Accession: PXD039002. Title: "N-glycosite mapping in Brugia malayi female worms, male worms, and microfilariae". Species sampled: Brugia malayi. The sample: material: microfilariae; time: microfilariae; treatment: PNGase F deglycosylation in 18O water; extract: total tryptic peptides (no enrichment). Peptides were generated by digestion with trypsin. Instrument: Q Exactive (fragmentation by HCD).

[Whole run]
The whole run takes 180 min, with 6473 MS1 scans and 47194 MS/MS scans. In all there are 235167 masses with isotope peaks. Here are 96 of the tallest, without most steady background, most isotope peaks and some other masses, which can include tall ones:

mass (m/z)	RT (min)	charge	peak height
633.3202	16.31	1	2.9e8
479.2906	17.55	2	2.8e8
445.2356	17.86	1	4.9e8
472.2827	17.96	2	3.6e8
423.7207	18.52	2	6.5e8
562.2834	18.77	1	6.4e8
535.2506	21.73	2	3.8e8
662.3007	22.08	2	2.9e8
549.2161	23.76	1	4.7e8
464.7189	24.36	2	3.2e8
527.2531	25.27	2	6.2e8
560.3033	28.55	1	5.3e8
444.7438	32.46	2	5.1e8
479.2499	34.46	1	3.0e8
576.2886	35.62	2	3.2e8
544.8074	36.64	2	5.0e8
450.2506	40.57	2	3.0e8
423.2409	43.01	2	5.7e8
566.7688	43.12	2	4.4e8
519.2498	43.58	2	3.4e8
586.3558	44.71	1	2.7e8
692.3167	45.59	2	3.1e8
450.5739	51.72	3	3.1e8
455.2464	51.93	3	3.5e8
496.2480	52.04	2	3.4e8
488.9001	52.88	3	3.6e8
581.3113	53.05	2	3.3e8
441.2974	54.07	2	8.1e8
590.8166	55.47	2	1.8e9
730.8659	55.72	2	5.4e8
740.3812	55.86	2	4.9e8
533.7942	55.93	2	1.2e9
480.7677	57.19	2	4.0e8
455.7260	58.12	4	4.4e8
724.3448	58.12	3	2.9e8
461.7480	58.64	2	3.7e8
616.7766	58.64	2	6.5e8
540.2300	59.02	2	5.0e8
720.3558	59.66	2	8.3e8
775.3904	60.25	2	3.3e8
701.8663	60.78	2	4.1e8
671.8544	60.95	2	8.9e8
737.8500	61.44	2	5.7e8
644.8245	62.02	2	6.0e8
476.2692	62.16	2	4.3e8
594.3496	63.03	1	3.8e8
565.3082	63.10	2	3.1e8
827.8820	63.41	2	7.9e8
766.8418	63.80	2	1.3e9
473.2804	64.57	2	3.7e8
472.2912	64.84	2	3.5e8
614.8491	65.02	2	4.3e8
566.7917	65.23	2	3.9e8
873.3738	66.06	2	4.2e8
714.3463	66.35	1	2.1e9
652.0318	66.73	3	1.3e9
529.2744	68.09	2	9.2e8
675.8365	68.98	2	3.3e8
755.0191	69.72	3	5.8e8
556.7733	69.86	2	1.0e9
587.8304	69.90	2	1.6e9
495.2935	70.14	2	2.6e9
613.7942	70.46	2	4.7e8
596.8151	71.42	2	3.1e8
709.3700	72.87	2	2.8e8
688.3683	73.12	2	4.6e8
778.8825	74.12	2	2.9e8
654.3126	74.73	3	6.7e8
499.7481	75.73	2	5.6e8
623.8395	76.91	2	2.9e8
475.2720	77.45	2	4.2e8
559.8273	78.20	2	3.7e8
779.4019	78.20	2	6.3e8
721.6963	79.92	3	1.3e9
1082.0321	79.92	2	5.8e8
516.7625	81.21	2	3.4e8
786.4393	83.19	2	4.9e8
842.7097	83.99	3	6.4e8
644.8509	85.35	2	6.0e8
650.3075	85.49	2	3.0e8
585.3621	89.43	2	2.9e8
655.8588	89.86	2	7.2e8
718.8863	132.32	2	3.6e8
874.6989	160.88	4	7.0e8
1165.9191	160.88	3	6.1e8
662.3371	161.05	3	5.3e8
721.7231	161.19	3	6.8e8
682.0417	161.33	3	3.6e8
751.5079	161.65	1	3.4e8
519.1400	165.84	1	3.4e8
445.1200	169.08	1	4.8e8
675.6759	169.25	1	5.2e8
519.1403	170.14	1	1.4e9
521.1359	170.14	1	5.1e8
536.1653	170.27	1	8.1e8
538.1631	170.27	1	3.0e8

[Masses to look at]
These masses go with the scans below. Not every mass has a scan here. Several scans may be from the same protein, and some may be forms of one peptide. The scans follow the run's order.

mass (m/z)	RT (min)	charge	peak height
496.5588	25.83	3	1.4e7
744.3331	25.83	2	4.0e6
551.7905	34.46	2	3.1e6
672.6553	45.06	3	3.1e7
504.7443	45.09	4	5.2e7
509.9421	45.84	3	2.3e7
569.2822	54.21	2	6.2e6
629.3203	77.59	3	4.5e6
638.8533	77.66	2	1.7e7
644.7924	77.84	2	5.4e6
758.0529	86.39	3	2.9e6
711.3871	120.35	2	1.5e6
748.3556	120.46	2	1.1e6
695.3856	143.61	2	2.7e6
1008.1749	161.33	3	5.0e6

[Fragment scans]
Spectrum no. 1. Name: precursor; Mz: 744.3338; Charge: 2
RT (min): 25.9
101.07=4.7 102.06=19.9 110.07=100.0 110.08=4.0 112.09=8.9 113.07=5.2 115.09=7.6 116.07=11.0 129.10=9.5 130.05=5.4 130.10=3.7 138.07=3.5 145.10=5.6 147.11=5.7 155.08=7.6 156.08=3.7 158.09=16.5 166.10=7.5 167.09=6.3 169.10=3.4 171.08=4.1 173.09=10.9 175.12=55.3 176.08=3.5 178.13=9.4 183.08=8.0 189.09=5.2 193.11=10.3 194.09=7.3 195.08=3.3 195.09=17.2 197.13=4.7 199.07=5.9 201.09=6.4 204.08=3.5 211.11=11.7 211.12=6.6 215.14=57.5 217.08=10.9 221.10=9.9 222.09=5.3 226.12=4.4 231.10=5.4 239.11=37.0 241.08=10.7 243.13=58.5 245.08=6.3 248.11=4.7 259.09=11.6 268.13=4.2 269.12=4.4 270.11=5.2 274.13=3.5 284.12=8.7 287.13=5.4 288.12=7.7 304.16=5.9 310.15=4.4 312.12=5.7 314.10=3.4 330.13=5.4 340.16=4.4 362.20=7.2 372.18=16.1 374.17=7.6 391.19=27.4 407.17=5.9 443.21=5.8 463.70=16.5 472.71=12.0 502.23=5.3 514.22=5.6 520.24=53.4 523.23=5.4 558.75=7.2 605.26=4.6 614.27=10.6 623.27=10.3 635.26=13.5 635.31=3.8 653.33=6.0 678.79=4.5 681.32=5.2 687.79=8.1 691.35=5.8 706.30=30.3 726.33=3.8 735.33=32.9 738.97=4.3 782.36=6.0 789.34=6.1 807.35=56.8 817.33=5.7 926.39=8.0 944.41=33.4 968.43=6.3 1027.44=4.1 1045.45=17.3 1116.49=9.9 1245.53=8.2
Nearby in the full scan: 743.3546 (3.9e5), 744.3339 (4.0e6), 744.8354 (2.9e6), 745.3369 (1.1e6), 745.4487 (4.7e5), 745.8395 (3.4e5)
Assigned peaks:
  175.12 y1 +R
  304.16 y2 +E
  391.19 y3 +S
  520.24 y4 +E
  635.26 y5 +D
  706.30 y6 +A
  807.35 y7 +T
  944.41 y8 +H
  472.71 y8(2+)
  1045.45 y9 +T
  523.23 y9(2+)
  1116.49 y10 +A
  558.75 y10(2+)
  1245.53 y11 +E
  623.27 y11(2+)
  687.79 y12(2+) +E
  243.13 b2 +LE
  372.18 b3 +E
  443.21 b4 +A
  681.32 b6 +TH
  782.36 b7 +T
  968.43 b9 +AD
  158.09 y1-NH3
  287.13 y2-NH3
  374.17 y3-NH3
  502.23 y4-H2O
  789.34 y7-H2O
  926.39 y8-H2O
  463.70 y8-H2O(2+)
  1027.44 y9-H2O
  514.22 y9-H2O(2+)
  614.27 y11-H2O(2+)
  678.79 y12-H2O(2+)
  215.14 a2
  653.33 a6
  735.33 precursor-H2O(2+)
  145.10 int. AT-CO
  155.08 int. AT-H2O
  173.09 int. AT
  183.08 int. EA-H2O
  189.09 int. ES-CO
  199.07 int. ES-H2O
  201.09 int. EA
  211.12 int. TH-CO
  217.08 int. ES
  221.10 int. TH-H2O
  231.10 int. EE-CO
  239.11 int. TH
  241.08 int. EE-H2O
  245.08 int. DE
  259.09 int. EE
  270.11 int. TAD-H2O
  288.12 int. TAD
  310.15 int. ATH
  312.12 int. EEA-H2O
  330.13 int. EEA
  340.16 int. THT
  102.06 imm E
  110.07 imm H
  112.09 imm R-NH3
Ranked matches:
1) LEEATHTADESER 0.99
From: BMA-LEV-11, isoform e (Bma-lev-11, A0A0J9YBS9)

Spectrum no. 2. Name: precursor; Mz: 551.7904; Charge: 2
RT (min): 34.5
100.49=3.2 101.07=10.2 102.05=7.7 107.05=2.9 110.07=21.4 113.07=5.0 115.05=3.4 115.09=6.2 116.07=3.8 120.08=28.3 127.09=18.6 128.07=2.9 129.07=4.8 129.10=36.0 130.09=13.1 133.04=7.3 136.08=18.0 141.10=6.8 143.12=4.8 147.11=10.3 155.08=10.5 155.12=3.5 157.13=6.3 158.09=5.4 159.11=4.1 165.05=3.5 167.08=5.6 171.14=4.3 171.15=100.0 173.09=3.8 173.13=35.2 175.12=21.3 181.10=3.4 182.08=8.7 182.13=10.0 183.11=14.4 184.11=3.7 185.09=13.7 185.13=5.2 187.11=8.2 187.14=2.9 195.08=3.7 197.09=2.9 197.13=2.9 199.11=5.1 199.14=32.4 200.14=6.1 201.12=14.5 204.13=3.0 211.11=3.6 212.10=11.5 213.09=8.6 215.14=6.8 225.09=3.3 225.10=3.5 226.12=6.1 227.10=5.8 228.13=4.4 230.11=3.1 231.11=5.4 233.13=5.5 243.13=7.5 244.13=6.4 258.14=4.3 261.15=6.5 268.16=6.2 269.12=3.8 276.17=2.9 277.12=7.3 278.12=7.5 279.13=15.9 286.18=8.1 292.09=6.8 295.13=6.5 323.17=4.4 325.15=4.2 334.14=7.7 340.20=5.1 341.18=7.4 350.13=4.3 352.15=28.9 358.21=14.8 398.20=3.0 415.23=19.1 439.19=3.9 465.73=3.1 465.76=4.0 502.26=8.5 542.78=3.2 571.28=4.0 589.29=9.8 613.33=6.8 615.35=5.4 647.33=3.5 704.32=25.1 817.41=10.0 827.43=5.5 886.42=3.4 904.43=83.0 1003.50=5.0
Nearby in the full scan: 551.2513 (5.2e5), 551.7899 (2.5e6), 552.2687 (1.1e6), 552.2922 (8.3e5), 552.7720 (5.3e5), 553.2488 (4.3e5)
Assigned peaks:
  147.11 y1 +K
  261.15 y2 +N
  358.21 y3 +P
  415.23 y4 +G
  502.26 y5 +S
  589.29 y6 +S
  704.32 y7 +D
  817.41 y8 +L
  904.43 y9 +S
  1003.50 y10 +V
  199.14 b2 +VV
  286.18 b3 +S
  129.10 y1-H2O
  130.09 y1-NH3
  244.13 y2-NH3
  340.20 y3-H2O
  341.18 y3-NH3
  398.20 y4-NH3
  571.28 y6-H2O
  886.42 y9-H2O
  268.16 b3-H2O
  171.15 a2
  542.78 precursor-H2O(2+)
  269.12 int. GPN
Ranked matches:
1) VVSLDSSGPNK 0.99
From: Bm8901 (bma-pnn-1, A0A0J9Y9J7)

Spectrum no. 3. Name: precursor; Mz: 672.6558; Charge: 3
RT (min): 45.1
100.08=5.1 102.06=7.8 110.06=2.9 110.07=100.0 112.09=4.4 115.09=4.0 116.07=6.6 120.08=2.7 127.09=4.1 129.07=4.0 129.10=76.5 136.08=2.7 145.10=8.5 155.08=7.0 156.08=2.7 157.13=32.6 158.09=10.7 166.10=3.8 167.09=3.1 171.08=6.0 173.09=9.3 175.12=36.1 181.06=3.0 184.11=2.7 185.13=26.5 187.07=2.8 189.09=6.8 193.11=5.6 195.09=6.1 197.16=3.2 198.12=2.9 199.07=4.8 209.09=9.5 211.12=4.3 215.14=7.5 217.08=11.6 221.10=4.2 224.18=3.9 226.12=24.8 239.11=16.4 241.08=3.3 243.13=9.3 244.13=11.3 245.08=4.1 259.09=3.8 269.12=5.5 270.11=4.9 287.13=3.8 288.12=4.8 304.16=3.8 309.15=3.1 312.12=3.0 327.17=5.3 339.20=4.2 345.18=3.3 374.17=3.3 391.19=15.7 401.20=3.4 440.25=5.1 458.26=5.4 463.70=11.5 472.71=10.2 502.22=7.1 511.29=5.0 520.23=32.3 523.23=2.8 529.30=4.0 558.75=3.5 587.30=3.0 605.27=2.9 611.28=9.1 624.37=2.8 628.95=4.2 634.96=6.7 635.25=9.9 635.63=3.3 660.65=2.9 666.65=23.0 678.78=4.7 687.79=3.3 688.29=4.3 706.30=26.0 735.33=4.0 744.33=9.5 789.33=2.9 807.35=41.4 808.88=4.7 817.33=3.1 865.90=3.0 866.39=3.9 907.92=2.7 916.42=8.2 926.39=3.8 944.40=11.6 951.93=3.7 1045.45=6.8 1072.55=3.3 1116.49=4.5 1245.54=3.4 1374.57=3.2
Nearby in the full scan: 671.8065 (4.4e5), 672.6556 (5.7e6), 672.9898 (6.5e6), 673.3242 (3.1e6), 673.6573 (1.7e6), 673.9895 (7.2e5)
Against scan 1, the neutral mass is about 528.29 Da heavier. Recurring here: scan 1's y8, y8(2+), y9, y9(2+), y10, y10(2+), y11 and y12(2+).
Assigned peaks:
  175.12 y1 +R
  304.16 y2 +E
  391.19 y3 +S
  520.23 y4 +E
  706.30 y6 +AD
  807.35 y7 +T
  944.40 y8 +H
  472.71 y8(2+)
  1045.45 y9 +T
  523.23 y9(2+)
  1116.49 y10 +A
  558.75 y10(2+)
  1245.54 y11 +E
  1374.57 y12 +E
  687.79 y12(2+)
  744.33 y13(2+) +L
  865.90 y15(2+) +DK
  916.42 y16(2+) +T
  611.28 y16(3+)
  951.93 y17(2+) +A
  634.96 y17(3+)
  185.13 b2 +IA
  401.20 b4 +TD
  529.30 b5 +K
  1072.55 b10
  158.09 y1-NH3
  287.13 y2-NH3
  374.17 y3-NH3
  502.22 y4-H2O
  688.29 y6-H2O
  789.33 y7-H2O
  926.39 y8-H2O
  463.70 y8-H2O(2+)
  678.78 y12-H2O(2+)
  735.33 y13-H2O(2+)
  511.29 b5-H2O
  624.37 b6-H2O
  157.13 a2
  666.65 precursor-H2O(3+)
  145.10 int. AT-CO
  155.08 int. AT-H2O
  173.09 int. AT
  187.07 int. AD
  189.09 int. TD-CO
  199.07 int. TD-H2O
  211.12 int. TH-CO
  215.14 int. LE-CO
  217.08 int. TD
  221.10 int. TH-H2O
  239.11 int. TH
  241.08 int. EE-H2O
  243.13 int. LE
  244.13 int. DK
  245.08 int. DE
  259.09 int. EE
  270.11 int. ATD-H2O
  288.12 int. ATD
  327.17 int. TDK-H2O
  345.18 int. TDK
  458.26 int. TDKL
  102.06 imm E
  110.07 imm H
  112.09 imm R-NH3
  866.39 y15(2+) isotope
Ranked matches:
1) IATDKLEEATHTADESER 0.99
From: BMA-LEV-11, isoform e (Bma-lev-11, A0A0J9YBS9)

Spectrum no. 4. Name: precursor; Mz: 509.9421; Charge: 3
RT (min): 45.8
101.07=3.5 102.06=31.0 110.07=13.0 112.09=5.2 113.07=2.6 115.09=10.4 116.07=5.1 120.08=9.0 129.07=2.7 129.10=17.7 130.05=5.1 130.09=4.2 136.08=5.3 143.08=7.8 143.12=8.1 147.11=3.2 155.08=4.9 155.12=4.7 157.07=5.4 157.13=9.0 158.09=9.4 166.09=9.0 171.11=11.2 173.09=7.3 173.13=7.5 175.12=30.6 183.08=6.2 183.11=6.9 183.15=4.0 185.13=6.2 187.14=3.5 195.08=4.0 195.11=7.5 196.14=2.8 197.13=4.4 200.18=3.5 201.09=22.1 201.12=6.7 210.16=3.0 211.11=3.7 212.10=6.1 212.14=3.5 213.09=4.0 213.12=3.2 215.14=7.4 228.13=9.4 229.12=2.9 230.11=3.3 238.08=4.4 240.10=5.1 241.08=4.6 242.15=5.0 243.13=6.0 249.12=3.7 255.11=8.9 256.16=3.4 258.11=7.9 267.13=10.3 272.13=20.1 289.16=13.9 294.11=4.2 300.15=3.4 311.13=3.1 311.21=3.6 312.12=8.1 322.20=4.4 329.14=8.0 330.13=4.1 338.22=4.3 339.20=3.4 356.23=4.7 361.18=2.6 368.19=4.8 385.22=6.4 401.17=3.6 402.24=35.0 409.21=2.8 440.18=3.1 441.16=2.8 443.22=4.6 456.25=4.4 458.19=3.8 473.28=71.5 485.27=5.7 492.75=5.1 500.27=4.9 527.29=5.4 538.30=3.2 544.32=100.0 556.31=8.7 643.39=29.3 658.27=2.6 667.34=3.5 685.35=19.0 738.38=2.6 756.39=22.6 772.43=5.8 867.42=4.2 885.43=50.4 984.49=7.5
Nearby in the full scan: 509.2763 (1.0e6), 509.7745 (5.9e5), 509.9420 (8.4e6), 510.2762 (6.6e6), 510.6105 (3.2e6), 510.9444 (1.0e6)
Assigned peaks:
  175.12 y1 +R
  289.16 y2 +N
  402.24 y3 +L
  473.28 y4 +A
  544.32 y5 +A
  643.39 y6 +V
  322.20 y6(2+)
  772.43 y7 +E
  485.27 b4
  556.31 b5 +A
  685.35 b6 +E
  756.39 b7 +A
  885.43 b8 +E
  984.49 b9 +V
  158.09 y1-NH3
  272.13 y2-NH3
  385.22 y3-NH3
  456.25 y4-NH3
  527.29 y5-NH3
  356.23 b3-H2O
  538.30 b5-H2O
  667.34 b6-H2O
  738.38 b7-H2O
  867.42 b8-H2O
  115.09 int. AA-CO
  143.08 int. AA
  143.12 int. VA-CO
  155.08 int. Q[Ammonia-loss]A-CO
  157.13 int. AL-CO
  171.11 int. VA
  173.09 int. AE-CO
  183.08 int. Q[Ammonia-loss]A
  185.13 int. AL
  201.09 int. AE
  201.12 int. EV-CO
  211.11 int. EV-H2O
  228.13 int. LN
  229.12 int. EV
  242.15 int. VAA
  256.16 int. AAL
  294.11 int. Q[Ammonia-loss]AE-H2O
  300.15 int. AEV
  312.12 int. Q[Ammonia-loss]AE
  330.13 int. EAE
  401.17 int. AEAE
  102.06 imm E
  112.09 imm R-NH3
  120.08 imm F
Ranked matches:
1) ILFQ[Ammonia-loss]AEAEVAALNR 0.70
From: BMA-LEV-11, isoform e (Bma-lev-11, A0A0J9YBS9), if the peptide is right

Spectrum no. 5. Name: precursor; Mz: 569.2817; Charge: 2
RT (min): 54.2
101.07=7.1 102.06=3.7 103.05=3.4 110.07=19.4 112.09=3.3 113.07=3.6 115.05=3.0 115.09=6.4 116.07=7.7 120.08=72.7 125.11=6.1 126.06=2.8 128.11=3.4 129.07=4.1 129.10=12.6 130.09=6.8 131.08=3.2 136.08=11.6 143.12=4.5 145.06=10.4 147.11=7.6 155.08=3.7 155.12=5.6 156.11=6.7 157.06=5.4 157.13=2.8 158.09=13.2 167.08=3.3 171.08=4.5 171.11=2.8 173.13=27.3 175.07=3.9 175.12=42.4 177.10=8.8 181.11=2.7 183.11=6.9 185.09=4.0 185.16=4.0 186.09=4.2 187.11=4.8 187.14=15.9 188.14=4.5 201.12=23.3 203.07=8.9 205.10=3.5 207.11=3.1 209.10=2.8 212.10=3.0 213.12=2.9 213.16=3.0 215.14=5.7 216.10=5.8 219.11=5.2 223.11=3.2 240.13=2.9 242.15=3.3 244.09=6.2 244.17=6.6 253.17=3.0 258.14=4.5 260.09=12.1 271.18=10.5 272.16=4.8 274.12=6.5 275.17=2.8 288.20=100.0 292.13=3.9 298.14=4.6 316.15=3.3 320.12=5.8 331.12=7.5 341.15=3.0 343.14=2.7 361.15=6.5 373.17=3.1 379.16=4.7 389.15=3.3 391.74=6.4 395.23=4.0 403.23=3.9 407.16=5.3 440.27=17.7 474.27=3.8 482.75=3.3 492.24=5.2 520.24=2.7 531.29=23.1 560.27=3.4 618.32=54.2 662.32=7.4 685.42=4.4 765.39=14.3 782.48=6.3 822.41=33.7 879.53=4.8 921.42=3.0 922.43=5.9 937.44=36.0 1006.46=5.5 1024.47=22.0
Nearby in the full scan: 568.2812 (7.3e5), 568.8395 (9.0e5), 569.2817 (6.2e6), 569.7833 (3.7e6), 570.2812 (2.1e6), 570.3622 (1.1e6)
Assigned peaks:
  175.12 y1 +R
  288.20 y2 +L
  403.23 y3 +D
  474.27 y4 +A
  531.29 y5 +G
  618.32 y6 +S
  765.39 y7 +F
  822.41 y8 +G
  937.44 y9 +D
  1024.47 y10 +S
  201.12 b2 +LS
  316.15 b3 +D
  373.17 b4 +G
  520.24 b5 +F
  158.09 y1-NH3
  271.18 y2-NH3
  1006.46 y10-H2O
  183.11 b2-H2O
  298.14 b3-H2O
  173.13 a2
  492.24 a5
  560.27 precursor-H2O(2+)
  101.07 int. GA-CO
  129.07 int. GA
  145.06 int. SG
  175.07 int. SD-CO
  177.10 int. GF-CO
  203.07 int. SD
  205.10 int. GF
  216.10 int. SGA
  244.09 int. GAD
  260.09 int. SDG
  274.12 int. GFS-H2O
  292.13 int. GFS
  320.12 int. DGF
  331.12 int. SGAD
  407.16 int. SDGF
  112.09 imm R-NH3
  120.08 imm F
Ranked matches:
1) LSDGFSGADLR 0.99
From: BMA-RPT-4 (bma-rpt-4, A0A0K0JAR2)

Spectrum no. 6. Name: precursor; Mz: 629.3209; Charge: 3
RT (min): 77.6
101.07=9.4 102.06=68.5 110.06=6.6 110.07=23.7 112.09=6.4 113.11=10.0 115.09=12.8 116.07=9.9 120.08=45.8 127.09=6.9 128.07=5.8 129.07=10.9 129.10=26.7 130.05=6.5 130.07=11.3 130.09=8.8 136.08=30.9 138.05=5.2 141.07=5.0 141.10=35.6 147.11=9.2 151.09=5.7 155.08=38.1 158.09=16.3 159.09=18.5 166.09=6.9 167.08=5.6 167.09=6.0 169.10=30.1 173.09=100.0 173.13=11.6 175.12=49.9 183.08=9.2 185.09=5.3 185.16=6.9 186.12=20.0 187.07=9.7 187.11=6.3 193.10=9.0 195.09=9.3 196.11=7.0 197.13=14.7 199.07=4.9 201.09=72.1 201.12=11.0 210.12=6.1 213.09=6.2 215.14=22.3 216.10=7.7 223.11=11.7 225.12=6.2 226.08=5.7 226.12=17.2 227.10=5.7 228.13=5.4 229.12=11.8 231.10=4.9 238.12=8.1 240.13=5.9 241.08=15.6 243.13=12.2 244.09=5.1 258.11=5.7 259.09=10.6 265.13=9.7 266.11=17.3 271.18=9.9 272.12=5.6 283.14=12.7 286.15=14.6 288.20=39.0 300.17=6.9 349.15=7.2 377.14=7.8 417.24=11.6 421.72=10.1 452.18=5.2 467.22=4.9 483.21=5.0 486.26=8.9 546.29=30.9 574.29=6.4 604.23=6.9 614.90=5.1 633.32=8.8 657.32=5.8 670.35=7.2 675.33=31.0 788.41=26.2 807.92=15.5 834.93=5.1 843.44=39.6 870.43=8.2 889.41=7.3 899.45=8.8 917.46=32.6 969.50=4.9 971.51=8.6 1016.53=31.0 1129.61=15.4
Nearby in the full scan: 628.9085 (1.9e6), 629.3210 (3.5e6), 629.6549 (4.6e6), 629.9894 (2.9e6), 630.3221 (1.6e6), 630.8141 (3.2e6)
Assigned peaks:
  175.12 y1 +R
  288.20 y2 +L
  417.24 y3 +E
  546.29 y4 +E
  675.33 y5 +E
  788.41 y6 +L
  917.46 y7 +E
  1016.53 y8 +V
  1129.61 y9 +I
  807.92 y13(2+)
  843.44 y14(2+) +A
  201.09 b2 +AE
  272.12 b3 +A
  870.43 b8
  969.50 b9 +V
  158.09 y1-NH3
  271.18 y2-NH3
  657.32 y5-H2O
  899.45 y7-H2O
  834.93 y14-NH3(2+)
  183.08 b2-H2O
  173.09 a2
  258.11 int. EAG
  102.06 imm E
  112.09 imm R-NH3
Ranked matches:
1) AEAGENK[Carbamidomethyl]IVELEEELR 0.60
2) AEAGE[Carbamidomethyl]NKIVELEEELR 0.10
From: BMA-LEV-11, isoform e (Bma-lev-11, A0A0J9YBS9), if the peptide is right

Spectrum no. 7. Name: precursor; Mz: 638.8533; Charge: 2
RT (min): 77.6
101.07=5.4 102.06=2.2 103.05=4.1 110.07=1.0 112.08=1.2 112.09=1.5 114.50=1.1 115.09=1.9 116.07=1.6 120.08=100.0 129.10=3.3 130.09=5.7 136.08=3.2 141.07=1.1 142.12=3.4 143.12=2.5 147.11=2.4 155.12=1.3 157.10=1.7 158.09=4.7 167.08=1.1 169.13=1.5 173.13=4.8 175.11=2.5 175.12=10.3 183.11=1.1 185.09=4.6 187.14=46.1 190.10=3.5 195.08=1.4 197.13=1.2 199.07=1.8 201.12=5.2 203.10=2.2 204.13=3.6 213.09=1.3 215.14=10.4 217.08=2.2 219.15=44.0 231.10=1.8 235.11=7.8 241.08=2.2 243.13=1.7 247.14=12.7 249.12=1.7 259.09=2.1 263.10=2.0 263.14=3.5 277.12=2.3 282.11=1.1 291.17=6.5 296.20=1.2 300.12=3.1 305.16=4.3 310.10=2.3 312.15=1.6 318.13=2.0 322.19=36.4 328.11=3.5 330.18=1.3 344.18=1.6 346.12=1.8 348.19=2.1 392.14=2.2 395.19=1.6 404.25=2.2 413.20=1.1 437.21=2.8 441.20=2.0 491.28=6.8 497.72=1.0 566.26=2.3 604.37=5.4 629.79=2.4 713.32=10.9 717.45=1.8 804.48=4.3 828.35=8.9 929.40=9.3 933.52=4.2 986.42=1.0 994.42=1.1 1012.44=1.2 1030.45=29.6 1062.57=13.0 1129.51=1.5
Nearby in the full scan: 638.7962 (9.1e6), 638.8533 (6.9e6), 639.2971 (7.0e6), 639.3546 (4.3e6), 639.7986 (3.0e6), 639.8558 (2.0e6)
Assigned peaks:
  147.11 y1 +K
  204.13 y2 +G
  291.17 y3 +S
  404.25 y4 +L
  491.28 y5 +S
  604.37 y6 +I
  717.45 y7 +I
  804.48 y8 +S
  933.52 y9 +E
  1062.57 y10 +E
  215.14 b2 +TI
  344.18 b3 +E
  129.10 y1-H2O
  130.09 y1-NH3
  197.13 b2-H2O
  187.14 a2
  328.11 int. EES-H2O
  346.12 int. EES
  102.06 imm E
Ranked matches:
1) TIEESIISLSGK 0.99
From: Bm8901 (bma-pnn-1, A0A0J9Y9J7)
Likely also present: FVTTDFEDFR, 2+, precursor 638.80. Ions: y1 175.12, b2 247.14, y2 322.19, b3 348.19, y3 437.21, y4 566.26, y5 713.32, y6 828.35, y7 929.40, y8 1030.45, y9 1129.51

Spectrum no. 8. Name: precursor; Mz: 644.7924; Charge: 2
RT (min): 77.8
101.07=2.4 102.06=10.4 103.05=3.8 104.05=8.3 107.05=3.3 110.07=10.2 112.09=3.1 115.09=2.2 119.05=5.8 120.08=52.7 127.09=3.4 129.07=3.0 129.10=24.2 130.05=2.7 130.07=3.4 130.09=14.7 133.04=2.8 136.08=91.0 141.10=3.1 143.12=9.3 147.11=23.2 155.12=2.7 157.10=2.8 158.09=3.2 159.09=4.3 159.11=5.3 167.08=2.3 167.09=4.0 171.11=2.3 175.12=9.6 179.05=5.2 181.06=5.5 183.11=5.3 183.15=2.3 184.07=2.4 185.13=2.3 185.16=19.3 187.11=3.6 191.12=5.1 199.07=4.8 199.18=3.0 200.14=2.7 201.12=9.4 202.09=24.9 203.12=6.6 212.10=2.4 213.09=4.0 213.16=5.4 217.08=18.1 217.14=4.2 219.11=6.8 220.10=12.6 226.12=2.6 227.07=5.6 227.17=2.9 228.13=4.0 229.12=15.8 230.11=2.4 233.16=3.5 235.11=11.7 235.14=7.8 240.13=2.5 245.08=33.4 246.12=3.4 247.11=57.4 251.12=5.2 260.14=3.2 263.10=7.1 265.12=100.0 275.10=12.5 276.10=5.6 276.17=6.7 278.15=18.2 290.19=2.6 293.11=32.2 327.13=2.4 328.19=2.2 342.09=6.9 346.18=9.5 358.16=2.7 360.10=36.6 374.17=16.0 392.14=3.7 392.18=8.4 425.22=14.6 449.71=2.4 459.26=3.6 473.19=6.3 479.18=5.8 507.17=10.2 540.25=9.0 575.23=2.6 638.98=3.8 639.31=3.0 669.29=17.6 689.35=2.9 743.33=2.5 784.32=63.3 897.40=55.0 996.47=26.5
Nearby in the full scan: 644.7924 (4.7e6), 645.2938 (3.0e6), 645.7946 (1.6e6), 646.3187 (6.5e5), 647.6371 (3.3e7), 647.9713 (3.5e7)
Assigned peaks:
  147.11 y1 +K
  278.15 y2 +M
  425.22 y3 +F
  540.25 y4 +D
  669.29 y5 +E
  784.32 y6 +D
  897.40 y7 +I
  996.47 y8 +V
  293.11 b2 +EY
  392.18 b3 +V
  129.10 y1-H2O
  130.09 y1-NH3
  260.14 y2-H2O
  275.10 b2-H2O
  374.17 b3-H2O
  102.06 a1
  265.12 a2
  185.16 int. VI-CO
  201.12 int. ID-CO
  213.16 int. VI
  217.08 int. DE-CO
  227.07 int. DE-H2O
  229.12 int. ID
  235.11 int. DF-CO
  245.08 int. DE
  263.10 int. DF
  328.19 int. VID
  342.09 int. DED-H2O
  358.16 int. IDE
  360.10 int. DED
  392.14 int. EDF
  473.19 int. IDED
  507.17 int. DEDF
  104.05 imm M
  120.08 imm F
  136.08 imm Y
Ranked matches:
1) EYVIDEDFMK 0.99
From: BMA-RPT-4 (bma-rpt-4, A0A0K0JAR2)

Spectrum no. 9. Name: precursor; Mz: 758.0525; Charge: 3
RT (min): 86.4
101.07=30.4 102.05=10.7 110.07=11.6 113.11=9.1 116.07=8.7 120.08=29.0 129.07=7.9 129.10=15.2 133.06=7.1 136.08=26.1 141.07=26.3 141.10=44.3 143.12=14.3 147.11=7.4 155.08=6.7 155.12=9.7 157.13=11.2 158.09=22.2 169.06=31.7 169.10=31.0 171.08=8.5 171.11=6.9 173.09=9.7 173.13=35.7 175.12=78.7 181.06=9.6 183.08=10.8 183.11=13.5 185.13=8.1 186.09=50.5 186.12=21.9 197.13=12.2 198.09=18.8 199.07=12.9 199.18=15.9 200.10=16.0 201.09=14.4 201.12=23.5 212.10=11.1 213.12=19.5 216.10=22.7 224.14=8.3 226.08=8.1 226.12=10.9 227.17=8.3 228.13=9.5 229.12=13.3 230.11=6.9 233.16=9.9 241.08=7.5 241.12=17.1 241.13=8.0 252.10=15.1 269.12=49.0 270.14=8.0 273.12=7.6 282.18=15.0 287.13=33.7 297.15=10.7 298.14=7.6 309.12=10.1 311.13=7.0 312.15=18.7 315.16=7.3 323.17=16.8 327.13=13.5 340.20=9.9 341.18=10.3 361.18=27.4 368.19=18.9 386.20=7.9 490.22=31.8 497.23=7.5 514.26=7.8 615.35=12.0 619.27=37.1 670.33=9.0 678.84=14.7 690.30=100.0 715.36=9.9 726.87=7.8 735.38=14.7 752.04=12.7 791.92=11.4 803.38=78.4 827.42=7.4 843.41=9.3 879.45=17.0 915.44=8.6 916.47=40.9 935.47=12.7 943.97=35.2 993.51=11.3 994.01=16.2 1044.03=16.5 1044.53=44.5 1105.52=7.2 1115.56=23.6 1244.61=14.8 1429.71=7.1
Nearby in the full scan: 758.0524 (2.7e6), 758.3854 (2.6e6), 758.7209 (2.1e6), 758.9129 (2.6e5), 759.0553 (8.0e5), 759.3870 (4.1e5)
Assigned peaks:
  175.12 y1 +R
  361.18 y3 +AD
  490.22 y4 +E
  619.27 y5 +E
  690.30 y6 +A
  803.38 y7 +L
  916.47 y8 +L
  1044.53 y9 +Q
  1115.56 y10 +A
  1244.61 y11 +E
  1429.71 y12 +K[Carbamidomethyl]
  715.36 y12(2+)
  879.45 y15(2+) +SQL
  943.97 y16(2+) +E
  993.51 y17(2+) +V
  1044.03 y18(2+) +T
  186.09 b2 +AN
  287.13 b3 +T
  386.20 b4 +V
  843.41 b8
  678.84 b12(2+)
  735.38 b13(2+) +L
  791.92 b14(2+) +L
  273.12 y2-NH3
  827.42 y14-NH3(2+)
  169.06 b2-NH3
  269.12 b3-H2O
  368.19 b4-H2O
  497.23 b5-H2O
  670.33 b12-NH3(2+)
  726.87 b13-NH3(2+)
  158.09 a2
  752.04 precursor-H2O(3+)
  157.13 int. LA-CO
  173.09 int. EA-CO
  173.13 int. TV-CO
  183.08 int. EA-H2O
  183.11 int. TV-H2O
  185.13 int. LA
  198.09 int. NT-H2O
  199.18 int. LL-CO
  200.10 int. AQ
  201.09 int. EA
  201.12 int. TV
  216.10 int. NT
  227.17 int. LL
  229.12 int. VE
  297.15 int. K[Carbamidomethyl]E-H2O
  315.16 int. K[Carbamidomethyl]E
  514.26 int. K[Carbamidomethyl]EAQ
  101.07 imm Q
  102.05 imm E
  994.01 y17(2+) isotope
Ranked matches:
1) ANTVESQLK[Carbamidomethyl]EAQLLAEEADR 0.90
From: a variant or close relative of BMA-LEV-11, isoform e (Bma-lev-11, A0A0J9YBS9)

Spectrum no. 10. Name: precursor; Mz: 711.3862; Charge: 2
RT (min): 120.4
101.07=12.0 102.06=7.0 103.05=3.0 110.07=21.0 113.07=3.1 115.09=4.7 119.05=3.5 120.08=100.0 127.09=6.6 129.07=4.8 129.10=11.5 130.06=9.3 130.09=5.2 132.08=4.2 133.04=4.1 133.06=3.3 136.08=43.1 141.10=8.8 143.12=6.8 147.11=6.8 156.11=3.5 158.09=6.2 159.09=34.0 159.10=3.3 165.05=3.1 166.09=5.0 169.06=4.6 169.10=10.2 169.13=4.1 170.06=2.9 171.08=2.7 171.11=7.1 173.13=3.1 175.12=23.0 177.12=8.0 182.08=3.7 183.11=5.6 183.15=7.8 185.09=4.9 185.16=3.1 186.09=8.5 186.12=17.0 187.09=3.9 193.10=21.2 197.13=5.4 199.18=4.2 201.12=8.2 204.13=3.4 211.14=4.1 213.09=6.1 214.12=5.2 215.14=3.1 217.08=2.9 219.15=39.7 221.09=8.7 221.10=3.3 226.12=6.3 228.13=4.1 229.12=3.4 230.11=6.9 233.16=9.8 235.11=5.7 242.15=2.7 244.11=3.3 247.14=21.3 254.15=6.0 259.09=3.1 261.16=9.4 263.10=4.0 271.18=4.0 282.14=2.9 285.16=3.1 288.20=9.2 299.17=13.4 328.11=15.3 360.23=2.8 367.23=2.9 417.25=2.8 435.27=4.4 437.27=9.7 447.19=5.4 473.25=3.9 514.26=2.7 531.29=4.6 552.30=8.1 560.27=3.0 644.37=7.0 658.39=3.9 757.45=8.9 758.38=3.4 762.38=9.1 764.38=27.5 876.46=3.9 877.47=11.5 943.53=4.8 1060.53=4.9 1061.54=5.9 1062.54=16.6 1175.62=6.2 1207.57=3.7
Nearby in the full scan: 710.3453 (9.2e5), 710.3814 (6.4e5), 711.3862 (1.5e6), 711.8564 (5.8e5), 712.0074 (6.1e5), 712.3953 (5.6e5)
Assigned peaks:
  175.12 y1 +R
  288.20 y2 +L
  435.27 y3 +F
  762.38 y6 +PDD
  1060.53 y9 +GQL
  247.14 b2 +VF
  360.23 b3 +L
  417.25 b4 +G
  658.39 b6 +QL
  158.09 y1-NH3
  271.18 y2-NH3
  219.15 a2
  299.17 int. LGQ
  328.11 int. PDD
  101.07 imm Q
  120.08 imm F
  1061.54 y9 isotope
  1062.54 y9 2nd isotope
Ranked matches:
1) VFLGQLPDDFLR isolated at M+2 0.65
From: BMA-TLI-1, isoform a (bma-tli-1, A0A0J9Y7X6), if the peptide is right

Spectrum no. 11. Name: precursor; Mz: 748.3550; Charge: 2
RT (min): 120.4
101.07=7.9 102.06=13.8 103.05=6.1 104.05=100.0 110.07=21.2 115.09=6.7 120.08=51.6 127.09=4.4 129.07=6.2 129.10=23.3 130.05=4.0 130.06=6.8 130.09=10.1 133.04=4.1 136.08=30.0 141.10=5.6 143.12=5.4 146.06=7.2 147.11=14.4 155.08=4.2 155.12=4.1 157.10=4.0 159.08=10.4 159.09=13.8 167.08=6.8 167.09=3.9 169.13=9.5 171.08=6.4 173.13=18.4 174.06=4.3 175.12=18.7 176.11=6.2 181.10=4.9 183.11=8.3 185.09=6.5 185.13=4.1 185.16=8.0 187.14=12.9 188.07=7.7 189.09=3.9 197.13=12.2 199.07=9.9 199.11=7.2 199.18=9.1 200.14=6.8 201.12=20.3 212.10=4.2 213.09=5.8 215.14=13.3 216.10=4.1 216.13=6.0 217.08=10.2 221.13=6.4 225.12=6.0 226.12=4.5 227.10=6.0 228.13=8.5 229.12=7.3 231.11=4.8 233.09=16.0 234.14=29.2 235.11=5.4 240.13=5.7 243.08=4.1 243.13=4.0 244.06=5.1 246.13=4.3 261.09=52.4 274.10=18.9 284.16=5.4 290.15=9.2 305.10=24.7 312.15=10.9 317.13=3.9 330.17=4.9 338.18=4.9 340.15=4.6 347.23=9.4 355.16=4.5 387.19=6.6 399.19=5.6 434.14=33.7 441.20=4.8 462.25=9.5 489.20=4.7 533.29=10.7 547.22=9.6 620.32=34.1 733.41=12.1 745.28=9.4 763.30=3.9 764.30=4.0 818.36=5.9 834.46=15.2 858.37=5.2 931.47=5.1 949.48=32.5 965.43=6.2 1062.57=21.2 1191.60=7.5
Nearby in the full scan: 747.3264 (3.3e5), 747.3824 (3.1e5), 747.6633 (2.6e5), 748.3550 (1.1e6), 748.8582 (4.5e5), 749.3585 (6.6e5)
Assigned peaks:
  147.11 y1 +K
  234.14 y2 +S
  347.23 y3 +I
  462.25 y4 +D
  533.29 y5 +A
  620.32 y6 +S
  733.41 y7 +L
  834.46 y8 +T
  949.48 y9 +D
  1062.57 y10 +L
  1191.60 y11 +E
  174.06 b1 +[Acetyl]-M
  305.10 b2 +M
  434.14 b3 +E
  547.22 b4 +L
  763.30 b6 +DT
  129.10 y1-H2O
  130.09 y1-NH3
  216.13 y2-H2O
  931.47 y9-H2O
  745.28 b6-H2O
  858.37 b7-H2O
  146.06 a1
  274.10 int. SAD
  312.15 int. LDT-H2O
  330.17 int. LDT
  387.19 int. LSAD
  489.20 int. MELD
  102.06 imm E
  104.05 imm M
Ranked matches:
1) [Acetyl]-MMELDTLSADISK 0.99
From: Bm8901 (bma-pnn-1, A0A0J9Y9J7)

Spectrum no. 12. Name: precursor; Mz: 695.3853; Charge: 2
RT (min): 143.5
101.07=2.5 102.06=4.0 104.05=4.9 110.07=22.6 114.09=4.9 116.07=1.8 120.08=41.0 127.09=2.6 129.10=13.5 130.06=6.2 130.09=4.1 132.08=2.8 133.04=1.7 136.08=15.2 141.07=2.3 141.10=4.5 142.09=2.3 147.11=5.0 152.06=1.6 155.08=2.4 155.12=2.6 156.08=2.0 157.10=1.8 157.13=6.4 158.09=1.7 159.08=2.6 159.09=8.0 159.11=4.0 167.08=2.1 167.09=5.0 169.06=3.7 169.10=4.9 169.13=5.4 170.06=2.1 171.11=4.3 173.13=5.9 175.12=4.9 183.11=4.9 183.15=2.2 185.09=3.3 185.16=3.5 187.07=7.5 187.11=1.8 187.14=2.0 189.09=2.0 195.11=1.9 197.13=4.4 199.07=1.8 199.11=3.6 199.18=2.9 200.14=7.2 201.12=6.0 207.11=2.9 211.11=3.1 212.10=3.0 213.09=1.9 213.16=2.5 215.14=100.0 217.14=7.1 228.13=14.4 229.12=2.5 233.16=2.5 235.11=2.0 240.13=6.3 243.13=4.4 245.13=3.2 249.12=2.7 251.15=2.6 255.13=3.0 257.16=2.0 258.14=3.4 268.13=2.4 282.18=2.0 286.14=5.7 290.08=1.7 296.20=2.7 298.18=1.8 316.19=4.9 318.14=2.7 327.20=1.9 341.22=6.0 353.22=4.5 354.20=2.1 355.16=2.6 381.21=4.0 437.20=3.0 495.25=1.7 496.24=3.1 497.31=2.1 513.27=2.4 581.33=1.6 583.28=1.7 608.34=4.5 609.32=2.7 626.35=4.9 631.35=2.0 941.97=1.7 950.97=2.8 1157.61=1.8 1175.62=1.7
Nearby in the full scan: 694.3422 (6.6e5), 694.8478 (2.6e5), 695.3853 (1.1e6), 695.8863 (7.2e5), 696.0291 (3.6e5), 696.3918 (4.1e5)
Assigned peaks:
  215.14 y2 +PV
  316.19 y3 +T
  187.07 b2 +EG
  286.14 b3 +V
  513.27 b5 +IN
  626.35 b6 +L
  1175.62 b11
  197.13 y2-H2O
  298.18 y3-H2O
  169.06 b2-H2O
  268.13 b3-H2O
  381.21 b4-H2O
  495.25 b5-H2O
  496.24 b5-NH3
  608.34 b6-H2O
  609.32 b6-NH3
  1157.61 b11-H2O
  102.06 a1
  159.08 a2
  258.14 a3
  327.20 int. VIN
  341.22 int. INL
  437.20 int. TSFT
  120.08 imm F
Ranked matches:
1) EGVINLITSFTPV 0.95
From: BMA-TLI-1, isoform a (bma-tli-1, A0A0J9Y7X6)

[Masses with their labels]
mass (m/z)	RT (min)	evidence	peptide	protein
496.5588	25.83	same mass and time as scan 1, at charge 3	LEEATHTADESER	Bma-lev-11
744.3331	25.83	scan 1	LEEATHTADESER	Bma-lev-11
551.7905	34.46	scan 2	VVSLDSSGPNK	bma-pnn-1
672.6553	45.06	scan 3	IATDKLEEATHTADESER	Bma-lev-11
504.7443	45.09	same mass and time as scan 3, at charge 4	IATDKLEEATHTADESER	Bma-lev-11
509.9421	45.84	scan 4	ILFQ[Ammonia-loss]AEAEVAALNR (uncertain)	Bma-lev-11, if the peptide is right
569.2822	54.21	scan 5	LSDGFSGADLR	bma-rpt-4
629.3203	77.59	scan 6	AEAGENK[Carbamidomethyl]IVELEEELR (uncertain)	Bma-lev-11, if the peptide is right
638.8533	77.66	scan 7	TIEESIISLSGK	bma-pnn-1
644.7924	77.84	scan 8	EYVIDEDFMK	bma-rpt-4
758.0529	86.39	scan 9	ANTVESQLK[Carbamidomethyl]EAQLLAEEADR	a variant or close relative of Bma-lev-11
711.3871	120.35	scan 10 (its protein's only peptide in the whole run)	VFLGQLPDDFLR isolated at M+2 (uncertain)	bma-tli-1, if the peptide is right (rests on one peptide)
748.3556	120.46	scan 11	[Acetyl]-MMELDTLSADISK	bma-pnn-1
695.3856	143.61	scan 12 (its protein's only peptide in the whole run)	EGVINLITSFTPV	bma-tli-1 (rests on one peptide)
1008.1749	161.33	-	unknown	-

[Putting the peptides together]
- Scans 1, 3 and 9: 3 peptides of BMA-LEV-11, isoform e (Bma-lev-11, A0A0J9YBS9) or of its close relatives. Scans 4 and 6 may belong here too.
- Scans 2, 7 and 11: 3 peptides of Bm8901 (bma-pnn-1, A0A0J9Y9J7). These scans cover residues 1-13, 20-31 and 60-70 of its 400 residues.
- Scans 5 and 8: 2 peptides of BMA-RPT-4 (bma-rpt-4, A0A0K0JAR2). These scans cover residues 342-352 and 368-377 of its 467 residues.